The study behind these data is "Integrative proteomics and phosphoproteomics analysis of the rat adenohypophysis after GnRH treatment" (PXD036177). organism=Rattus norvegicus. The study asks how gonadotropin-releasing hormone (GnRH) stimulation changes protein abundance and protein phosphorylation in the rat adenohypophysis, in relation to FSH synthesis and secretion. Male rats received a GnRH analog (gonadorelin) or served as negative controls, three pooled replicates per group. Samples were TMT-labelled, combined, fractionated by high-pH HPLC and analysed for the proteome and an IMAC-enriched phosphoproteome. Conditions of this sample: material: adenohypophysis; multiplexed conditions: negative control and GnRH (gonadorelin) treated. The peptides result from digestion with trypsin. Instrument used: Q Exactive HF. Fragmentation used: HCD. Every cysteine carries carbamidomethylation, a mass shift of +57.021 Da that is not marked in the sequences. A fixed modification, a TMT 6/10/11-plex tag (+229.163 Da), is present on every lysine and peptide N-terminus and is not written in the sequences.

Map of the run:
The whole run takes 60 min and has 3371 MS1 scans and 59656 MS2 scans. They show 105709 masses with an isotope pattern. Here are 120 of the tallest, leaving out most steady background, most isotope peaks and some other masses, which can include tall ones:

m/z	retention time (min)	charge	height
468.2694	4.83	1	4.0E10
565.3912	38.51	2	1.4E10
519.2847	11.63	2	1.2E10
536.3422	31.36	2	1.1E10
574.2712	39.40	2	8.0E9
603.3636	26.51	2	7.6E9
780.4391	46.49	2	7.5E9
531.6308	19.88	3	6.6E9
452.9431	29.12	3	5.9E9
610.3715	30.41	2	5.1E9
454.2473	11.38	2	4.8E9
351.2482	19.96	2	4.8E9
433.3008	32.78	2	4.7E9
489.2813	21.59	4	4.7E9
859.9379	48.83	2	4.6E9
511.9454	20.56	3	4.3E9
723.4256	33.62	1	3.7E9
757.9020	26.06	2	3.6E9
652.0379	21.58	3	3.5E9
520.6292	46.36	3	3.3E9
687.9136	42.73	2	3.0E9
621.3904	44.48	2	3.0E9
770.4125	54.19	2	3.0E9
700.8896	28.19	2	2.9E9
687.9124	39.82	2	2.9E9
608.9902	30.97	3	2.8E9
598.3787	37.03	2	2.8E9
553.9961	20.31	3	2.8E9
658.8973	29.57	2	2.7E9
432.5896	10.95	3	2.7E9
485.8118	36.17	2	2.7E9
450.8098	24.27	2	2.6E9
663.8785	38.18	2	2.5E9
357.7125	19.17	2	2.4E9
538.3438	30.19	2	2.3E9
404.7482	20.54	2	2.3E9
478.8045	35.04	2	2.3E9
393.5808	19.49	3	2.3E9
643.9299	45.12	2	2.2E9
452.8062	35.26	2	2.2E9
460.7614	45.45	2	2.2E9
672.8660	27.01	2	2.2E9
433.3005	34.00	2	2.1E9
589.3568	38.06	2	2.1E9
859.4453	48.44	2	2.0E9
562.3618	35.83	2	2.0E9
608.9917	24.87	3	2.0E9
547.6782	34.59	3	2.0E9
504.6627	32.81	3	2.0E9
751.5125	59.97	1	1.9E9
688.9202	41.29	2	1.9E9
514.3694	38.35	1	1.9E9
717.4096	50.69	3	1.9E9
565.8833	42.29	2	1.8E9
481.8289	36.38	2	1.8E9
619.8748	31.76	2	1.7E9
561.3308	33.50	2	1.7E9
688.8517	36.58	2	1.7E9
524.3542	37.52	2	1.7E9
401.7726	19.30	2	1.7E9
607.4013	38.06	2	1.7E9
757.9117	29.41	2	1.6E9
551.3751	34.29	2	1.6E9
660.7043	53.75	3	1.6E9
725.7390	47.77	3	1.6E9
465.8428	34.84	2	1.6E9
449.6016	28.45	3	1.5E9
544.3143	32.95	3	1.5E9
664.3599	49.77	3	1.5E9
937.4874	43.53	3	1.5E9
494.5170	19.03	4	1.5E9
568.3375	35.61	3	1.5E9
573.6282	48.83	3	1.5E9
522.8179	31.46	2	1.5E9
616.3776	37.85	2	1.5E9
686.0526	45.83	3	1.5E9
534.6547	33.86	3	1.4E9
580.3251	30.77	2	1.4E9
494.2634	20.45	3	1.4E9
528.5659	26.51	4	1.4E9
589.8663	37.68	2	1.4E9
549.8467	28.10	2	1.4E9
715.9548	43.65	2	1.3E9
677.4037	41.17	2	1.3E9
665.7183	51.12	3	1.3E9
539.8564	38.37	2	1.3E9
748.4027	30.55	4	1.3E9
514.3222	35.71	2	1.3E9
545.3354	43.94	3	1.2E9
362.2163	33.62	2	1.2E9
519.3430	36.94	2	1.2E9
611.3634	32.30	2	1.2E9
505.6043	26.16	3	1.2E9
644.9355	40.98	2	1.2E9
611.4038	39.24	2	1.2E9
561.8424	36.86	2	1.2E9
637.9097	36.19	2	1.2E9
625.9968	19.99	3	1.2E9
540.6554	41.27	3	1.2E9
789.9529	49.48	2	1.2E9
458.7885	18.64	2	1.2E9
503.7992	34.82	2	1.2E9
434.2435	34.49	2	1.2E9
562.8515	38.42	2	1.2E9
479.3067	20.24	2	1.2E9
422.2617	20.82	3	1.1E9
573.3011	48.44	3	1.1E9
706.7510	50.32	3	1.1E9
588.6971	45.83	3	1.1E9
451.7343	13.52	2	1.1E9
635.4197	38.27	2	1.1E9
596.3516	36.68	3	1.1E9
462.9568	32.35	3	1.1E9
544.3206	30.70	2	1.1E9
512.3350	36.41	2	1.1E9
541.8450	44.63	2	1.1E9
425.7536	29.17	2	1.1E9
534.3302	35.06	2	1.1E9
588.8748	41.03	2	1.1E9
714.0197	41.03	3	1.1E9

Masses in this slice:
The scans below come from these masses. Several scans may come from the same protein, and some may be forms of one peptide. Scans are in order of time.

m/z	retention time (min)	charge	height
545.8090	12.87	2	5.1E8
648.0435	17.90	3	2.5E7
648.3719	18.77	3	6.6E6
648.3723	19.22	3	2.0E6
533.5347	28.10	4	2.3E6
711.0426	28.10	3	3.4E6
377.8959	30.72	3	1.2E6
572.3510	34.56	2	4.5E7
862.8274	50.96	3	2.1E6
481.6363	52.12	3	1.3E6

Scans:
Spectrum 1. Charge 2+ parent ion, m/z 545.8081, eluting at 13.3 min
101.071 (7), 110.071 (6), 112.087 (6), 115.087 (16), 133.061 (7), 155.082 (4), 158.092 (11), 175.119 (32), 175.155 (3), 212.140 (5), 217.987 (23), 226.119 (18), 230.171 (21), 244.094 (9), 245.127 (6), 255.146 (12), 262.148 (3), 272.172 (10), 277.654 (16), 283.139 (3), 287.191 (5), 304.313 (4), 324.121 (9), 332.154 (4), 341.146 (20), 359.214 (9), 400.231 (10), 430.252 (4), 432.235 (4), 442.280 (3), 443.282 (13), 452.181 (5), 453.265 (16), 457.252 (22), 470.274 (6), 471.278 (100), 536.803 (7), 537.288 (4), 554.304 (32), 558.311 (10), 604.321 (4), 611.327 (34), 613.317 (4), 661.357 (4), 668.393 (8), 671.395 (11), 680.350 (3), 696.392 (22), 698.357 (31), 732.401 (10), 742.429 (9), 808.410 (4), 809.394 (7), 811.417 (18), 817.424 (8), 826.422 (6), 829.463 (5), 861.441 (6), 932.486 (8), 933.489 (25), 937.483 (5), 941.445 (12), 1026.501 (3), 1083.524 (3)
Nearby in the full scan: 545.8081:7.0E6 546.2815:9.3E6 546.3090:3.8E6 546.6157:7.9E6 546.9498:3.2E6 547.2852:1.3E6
Peptide: EAQLASSR (confidence 99%)
Fragment assignments: imm(Q) 101.07 | imm(R-NH3) 112.09 | y1-NH3 158.09 | y1 175.12 | cleaved tag 230.17 | y2-NH3 245.13 | y2 262.15 | y3-NH3 332.15 | b1 359.21 | b2 430.25 | p-H2O++ 536.80 | p-NH3++ 537.29 | b3 558.31 | y6 661.36 | b4 671.40 | y7 732.40 | b5 742.43 | b6 829.46
Probable second peptide in the scan: GPSPQDQSGPGGAPR (3+, m/z 546.28): y2 272.17 | y4 400.23 | y5 457.25 | b3 471.28 | y6 554.30 | y7 611.33 | b5 696.39 | y8 698.36 | b6 811.42 | y9 826.42 | y10 941.45 | b8 1026.50 | b9 1083.52

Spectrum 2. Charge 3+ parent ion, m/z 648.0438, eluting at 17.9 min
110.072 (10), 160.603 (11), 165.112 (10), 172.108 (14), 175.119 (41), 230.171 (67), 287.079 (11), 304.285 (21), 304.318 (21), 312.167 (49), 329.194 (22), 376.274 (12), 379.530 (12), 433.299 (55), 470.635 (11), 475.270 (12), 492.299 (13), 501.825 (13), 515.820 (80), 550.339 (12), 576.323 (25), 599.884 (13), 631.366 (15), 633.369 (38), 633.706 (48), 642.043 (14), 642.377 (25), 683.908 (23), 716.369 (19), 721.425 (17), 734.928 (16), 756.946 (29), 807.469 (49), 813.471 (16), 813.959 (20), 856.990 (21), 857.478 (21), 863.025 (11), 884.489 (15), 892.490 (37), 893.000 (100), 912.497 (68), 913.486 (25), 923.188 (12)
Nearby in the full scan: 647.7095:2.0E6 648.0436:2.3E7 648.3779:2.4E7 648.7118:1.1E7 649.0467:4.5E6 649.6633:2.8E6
Peptide: SGTTPKPVTNATPGR (confidence 99%)
Fragment assignments: y1 175.12 | cleaved tag 230.17 | y3-NH3 312.17 | y3 329.19 | b3 475.27 | b6++ 515.82 | b4 576.32 | p-H2O+++ 642.04 | p-NH3+++ 642.38 | y11++ 683.91 | y7 716.37 | b10++ 721.43 | b11++ 756.95 | b12++ 807.47 | y14++ 813.47 | y9 912.50

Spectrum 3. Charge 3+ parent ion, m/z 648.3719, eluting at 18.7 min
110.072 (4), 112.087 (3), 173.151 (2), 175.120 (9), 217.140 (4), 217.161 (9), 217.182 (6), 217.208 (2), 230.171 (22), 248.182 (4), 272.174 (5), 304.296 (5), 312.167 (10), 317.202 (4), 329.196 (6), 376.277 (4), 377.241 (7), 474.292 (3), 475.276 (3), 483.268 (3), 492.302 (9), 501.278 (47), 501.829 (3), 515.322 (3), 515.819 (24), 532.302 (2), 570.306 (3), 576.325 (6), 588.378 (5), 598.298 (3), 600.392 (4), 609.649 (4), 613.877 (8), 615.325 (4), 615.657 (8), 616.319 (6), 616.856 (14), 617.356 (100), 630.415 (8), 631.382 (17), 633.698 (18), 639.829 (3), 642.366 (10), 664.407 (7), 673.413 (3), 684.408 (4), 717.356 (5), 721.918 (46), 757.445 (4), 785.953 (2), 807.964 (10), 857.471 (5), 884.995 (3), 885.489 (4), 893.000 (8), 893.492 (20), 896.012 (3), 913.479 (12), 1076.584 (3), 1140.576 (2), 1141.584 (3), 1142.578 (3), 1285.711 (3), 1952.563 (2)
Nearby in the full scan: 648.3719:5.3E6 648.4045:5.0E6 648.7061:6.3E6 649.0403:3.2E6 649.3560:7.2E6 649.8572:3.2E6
Against scan 2, this peptide measures about 0.98 Da heavier. Recurring here: that scan's b3, b4, b6++, y1 and y3. Shifted by that mass, divided by the ion's charge: that scan's b10++ to 721.92, b11++ to 757.45, b12++ to 807.96, y7 to 717.36, y9 to 913.48.
Peptide: SGTTPKPVTN[+0.9840]ATPGR (confidence 99%)
Fragment assignments: imm(R-NH3) 112.09 | y1 175.12 | cleaved tag 230.17 | y3-NH3 312.17 | b1 317.20 | y3 329.20 | b3 475.28 | y5-H2O 483.27 | y5 501.28 | b6++ 515.82 | b4 576.33 | y6-H2O 598.30 | b8++ 613.88 | y6 616.32 | p-H2O+++ 642.37 | b9++ 664.41 | y11++ 684.41 | y7 717.36 | b10++ 721.92 | b11++ 757.45 | b12++ 807.96 | b14++ 885.00 | y9 913.48

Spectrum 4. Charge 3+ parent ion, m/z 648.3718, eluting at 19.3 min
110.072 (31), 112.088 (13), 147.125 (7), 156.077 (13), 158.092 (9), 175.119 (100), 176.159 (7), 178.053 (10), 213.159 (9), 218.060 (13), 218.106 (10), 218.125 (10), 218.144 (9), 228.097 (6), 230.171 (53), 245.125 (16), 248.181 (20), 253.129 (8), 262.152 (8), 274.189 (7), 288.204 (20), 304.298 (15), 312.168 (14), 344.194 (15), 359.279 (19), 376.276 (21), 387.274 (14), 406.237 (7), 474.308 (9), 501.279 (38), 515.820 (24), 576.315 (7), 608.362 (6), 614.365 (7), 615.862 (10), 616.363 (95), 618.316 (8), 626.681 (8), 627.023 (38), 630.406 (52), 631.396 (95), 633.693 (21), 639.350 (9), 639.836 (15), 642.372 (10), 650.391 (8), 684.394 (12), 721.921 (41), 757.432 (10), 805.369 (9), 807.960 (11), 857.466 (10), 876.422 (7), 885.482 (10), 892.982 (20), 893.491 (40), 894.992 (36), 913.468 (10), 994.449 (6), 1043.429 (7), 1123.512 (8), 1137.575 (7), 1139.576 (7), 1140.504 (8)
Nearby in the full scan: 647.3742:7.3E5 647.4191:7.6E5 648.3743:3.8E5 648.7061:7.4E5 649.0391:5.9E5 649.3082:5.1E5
The same precursor as scan 3. Recurring here: that scan's b6++, b10++, b11++, b12++, y1, y5, y9 and y11++.
Peptide: SGTTPKPVTN[+0.9840]ATPGR (confidence 55%); alternatively something unlisted (confidence 45%)
Fragment assignments: imm(R-NH3) 112.09 | y1-NH3 158.09 | y1 175.12 | cleaved tag 230.17 | y3-NH3 312.17 | y5 501.28 | b6++ 515.82 | b4 576.32 | p-H2O+++ 642.37 | y11++ 684.39 | b10++ 721.92 | b11++ 757.43 | b12++ 807.96 | y9 913.47

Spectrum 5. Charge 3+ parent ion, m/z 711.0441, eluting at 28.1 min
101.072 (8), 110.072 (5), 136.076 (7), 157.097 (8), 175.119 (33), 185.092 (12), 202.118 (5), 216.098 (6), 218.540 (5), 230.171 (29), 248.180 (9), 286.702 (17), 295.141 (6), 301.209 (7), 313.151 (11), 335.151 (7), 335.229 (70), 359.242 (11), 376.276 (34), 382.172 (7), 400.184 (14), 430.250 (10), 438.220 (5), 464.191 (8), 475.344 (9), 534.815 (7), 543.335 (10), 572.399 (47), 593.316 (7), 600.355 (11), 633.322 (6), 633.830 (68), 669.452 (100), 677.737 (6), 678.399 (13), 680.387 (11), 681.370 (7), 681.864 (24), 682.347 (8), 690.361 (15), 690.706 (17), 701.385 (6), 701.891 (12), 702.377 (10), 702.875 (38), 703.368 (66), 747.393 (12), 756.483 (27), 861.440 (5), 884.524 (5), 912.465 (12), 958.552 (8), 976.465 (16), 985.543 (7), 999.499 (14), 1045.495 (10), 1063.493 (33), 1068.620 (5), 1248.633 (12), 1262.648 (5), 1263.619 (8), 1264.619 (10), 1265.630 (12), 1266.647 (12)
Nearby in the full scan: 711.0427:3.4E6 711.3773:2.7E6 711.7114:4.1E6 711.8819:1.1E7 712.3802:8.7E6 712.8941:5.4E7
Peptide: AELGM[+15.9949]NDSPSQSPPVK (confidence 99%)
Fragment assignments: imm(Q) 101.07 | SP-CO internal 157.10 | SP internal 185.09 | SQ internal 216.10 | cleaved tag 230.17 | y3++ 286.70 | PSQ-H2O internal 295.14 | b1 301.21 | PSQ internal 313.15 | y4++ 335.23 | y1 376.28 | SPSQ internal 400.18 | b2 430.25 | y2 475.34 | y8++ 534.82 | b3 543.34 | y3 572.40 | b4 600.36 | y4 669.45 | b5 747.39 | y5 756.48 | b6 861.44 | b7-CH4SO 912.47 | b7 976.47 | b8-CH4SO 999.50 | b8-H2O 1045.50 | b8 1063.49 | y8 1068.62

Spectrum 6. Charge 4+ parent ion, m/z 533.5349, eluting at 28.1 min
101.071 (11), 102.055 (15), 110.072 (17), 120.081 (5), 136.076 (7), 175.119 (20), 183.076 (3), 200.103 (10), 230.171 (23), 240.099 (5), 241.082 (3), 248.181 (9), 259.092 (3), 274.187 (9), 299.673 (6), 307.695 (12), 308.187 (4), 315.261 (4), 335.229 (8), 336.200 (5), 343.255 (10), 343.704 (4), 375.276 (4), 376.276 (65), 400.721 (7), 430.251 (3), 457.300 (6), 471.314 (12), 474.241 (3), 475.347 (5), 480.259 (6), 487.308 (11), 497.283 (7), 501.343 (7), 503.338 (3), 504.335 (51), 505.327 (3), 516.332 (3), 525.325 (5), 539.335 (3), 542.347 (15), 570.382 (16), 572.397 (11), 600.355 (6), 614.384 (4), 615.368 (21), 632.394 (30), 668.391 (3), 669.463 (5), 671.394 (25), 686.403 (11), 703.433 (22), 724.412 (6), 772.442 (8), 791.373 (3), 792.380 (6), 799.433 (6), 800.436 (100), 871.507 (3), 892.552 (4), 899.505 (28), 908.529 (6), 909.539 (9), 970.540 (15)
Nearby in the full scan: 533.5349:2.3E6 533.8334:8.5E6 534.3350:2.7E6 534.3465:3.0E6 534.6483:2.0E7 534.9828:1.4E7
The same neutral mass as scan 5, in a different charge state and at about the same time. Recurring here: that scan's b2, b4, y1, y2, y3 and y4++.
Peptide: AELGM[+15.9949]NDSPSQSPPVK (confidence 90%)
Fragment assignments: imm(Q) 101.07 | imm(E) 102.06 | cleaved tag 230.17 | y4++ 335.23 | y1 376.28 | b2 430.25 | y2 475.35 | b3-H2O 525.33 | y3 572.40 | b4 600.36

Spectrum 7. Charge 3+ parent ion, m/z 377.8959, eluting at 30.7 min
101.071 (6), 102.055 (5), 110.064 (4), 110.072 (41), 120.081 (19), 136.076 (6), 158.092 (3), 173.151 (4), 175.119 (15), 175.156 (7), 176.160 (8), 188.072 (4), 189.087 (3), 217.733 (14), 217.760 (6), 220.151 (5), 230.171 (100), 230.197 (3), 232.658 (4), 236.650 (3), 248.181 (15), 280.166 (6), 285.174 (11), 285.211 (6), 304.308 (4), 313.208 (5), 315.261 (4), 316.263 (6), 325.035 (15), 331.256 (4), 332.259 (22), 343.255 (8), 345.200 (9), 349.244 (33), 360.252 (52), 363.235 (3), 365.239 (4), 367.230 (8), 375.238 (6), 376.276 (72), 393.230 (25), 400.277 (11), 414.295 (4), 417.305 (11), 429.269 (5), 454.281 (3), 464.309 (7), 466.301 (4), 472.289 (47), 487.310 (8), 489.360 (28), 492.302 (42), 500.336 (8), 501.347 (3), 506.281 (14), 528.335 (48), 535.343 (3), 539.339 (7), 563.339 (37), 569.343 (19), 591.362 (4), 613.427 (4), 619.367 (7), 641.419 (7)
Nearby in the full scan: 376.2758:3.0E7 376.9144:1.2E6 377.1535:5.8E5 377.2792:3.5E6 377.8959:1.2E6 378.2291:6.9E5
Peptide: YVAPPSLR (confidence 99%)
Fragment assignments: imm(Y) 136.08 | y1-NH3 158.09 | y1 175.12 | cleaved tag 230.17 | y4++ 236.65 | y5++ 285.17 | a1 365.24 | y3 375.24 | b1 393.23 | y4-H2O 454.28 | a2 464.31 | y4 472.29 | b2 492.30 | a3 535.34 | b3 563.34 | y5 569.34

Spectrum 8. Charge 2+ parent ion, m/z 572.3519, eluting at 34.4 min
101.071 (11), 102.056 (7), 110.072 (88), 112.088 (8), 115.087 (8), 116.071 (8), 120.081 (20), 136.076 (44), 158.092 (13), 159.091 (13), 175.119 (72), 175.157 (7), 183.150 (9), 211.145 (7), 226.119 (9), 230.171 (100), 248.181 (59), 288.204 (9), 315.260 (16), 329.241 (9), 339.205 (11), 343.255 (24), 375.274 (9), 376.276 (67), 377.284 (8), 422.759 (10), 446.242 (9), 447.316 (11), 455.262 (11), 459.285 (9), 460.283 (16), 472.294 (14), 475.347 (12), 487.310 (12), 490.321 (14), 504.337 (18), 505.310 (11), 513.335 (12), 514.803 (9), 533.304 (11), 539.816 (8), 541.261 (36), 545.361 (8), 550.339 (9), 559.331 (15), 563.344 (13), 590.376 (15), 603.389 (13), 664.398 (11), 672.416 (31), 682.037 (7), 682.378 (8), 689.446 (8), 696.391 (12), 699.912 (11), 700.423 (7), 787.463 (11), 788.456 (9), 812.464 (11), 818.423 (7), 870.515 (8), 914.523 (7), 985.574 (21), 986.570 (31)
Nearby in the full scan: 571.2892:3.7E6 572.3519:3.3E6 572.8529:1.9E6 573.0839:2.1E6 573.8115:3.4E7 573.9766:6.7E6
Peptide: SELLPTVR (confidence 98%)
Fragment assignments: imm(E) 102.06 | imm(R-NH3) 112.09 | y1-NH3 158.09 | y1 175.12 | cleaved tag 230.17 | b2 446.24 | y4-NH3 455.26 | y4 472.29 | b3 559.33 | p-H2O++ 563.34 | b4 672.42 | b6 870.52

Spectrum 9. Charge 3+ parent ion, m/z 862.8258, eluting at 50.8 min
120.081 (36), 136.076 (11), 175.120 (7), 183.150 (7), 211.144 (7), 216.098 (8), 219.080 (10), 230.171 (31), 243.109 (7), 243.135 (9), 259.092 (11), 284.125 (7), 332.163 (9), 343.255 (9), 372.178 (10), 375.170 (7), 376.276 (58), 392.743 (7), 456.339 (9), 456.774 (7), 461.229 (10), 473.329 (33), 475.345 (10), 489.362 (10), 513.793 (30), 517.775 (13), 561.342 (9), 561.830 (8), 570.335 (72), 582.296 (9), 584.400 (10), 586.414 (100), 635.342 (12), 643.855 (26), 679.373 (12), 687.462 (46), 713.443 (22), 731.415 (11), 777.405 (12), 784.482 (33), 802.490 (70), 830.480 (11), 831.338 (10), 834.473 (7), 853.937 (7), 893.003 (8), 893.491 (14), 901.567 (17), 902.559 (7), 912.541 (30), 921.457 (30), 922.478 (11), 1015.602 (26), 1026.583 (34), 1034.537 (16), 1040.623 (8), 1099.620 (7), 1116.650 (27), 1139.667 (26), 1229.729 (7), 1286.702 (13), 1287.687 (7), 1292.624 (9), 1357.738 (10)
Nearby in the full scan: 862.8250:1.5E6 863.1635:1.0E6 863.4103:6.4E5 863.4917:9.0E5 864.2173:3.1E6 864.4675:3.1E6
Peptide: ILQEAQNLM[+15.9949]ALTNVDTPLK (confidence 99%)
Fragment assignments: PL-CO internal 183.15 | PL internal 211.14 | TN internal 216.10 | M[+15.9949]A internal 219.08 | cleaved tag 230.17 | QN internal 243.11 | LM[+15.9949]A internal 332.16 | b1 343.26 | NLM[+15.9949] internal 375.17 | y1 376.28 | y5-H2O++ 392.74 | b2 456.34 | y2 489.36 | b3 584.40 | y3 586.41 | y4 687.46 | b4 713.44 | b5 784.48 | y5 802.49 | y14-H2O++ 893.00 | y14-NH3++ 893.49 | y6 901.57 | b6 912.54 | y7 1015.60 | b7 1026.58 | y8-NH3 1099.62 | y8 1116.65 | b8 1139.67 | y9 1229.73 | b9 1286.70 | b10 1357.74

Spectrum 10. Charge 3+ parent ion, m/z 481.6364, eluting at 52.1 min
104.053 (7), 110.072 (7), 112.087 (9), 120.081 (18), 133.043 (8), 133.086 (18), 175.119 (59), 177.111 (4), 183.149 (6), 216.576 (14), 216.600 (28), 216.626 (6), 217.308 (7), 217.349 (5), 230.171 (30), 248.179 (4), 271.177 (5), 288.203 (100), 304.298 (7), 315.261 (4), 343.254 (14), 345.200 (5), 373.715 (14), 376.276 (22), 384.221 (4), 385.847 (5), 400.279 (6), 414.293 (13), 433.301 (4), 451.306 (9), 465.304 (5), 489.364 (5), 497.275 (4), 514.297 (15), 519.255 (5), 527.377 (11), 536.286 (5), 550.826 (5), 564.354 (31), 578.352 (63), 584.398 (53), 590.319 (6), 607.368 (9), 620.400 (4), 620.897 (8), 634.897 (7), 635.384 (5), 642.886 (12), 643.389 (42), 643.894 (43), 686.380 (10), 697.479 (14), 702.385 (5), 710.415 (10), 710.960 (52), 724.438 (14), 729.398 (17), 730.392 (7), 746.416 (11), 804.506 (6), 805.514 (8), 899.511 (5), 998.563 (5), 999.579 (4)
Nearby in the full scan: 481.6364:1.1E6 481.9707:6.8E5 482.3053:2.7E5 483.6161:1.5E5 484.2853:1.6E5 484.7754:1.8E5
Peptide: LALGIPLPELR and a sodium ion in place of a proton (+21.982 Da), position not fixed by the fragments (confidence 90%)
Fragment assignments: imm(R-NH3) 112.09 | y1 175.12 | cleaved tag 230.17 | y2-NH3 271.18 | y2 288.20 | a1 315.26 | b1 343.25 | y6++ 373.72 | b2 414.29 | y4-NH3 519.26 | b3 527.38 | y4 536.29 | y10++ 550.83 | b4 584.40 | b5 697.48 | y6-NH3 729.40 | y6 746.42

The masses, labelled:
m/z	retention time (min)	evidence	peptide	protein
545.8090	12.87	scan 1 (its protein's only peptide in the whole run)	EAQLASSR	Rad50 (rests on one peptide)
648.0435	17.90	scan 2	SGTTPKPVTNATPGR	Cdc5l
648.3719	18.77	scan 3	SGTTPKPVTN[+0.9840]ATPGR	Cdc5l
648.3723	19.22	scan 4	SGTTPKPVTN[+0.9840]ATPGR (uncertain)	Cdc5l, if the peptide is right
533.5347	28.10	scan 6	AELGM[+15.9949]NDSPSQSPPVK	Acss2
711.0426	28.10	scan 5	AELGM[+15.9949]NDSPSQSPPVK	Acss2
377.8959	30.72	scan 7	YVAPPSLR	Cad
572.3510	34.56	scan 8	SELLPTVR	Cad
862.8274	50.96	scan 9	ILQEAQNLM[+15.9949]ALTNVDTPLK	Cdc5l
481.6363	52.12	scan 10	LALGIPLPELR, carrying a sodium ion in place of a proton (+21.982 Da) at an undetermined site	Cad

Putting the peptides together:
- Scans 2, 3 and 9: 2 peptides of Cell division cycle 5-like protein (Cdc5l, O08837). These scans cover residues 362-380 and 427-441 of its 802 residues. Scan 4 may belong here too.
- Scans 7, 8 and 10: 3 peptides of Multifunctional protein CAD (Cad, A0A8I5ZMM2). These scans cover residues 788-798, 1405-1412 and 2199-2206 of its 2321 residues.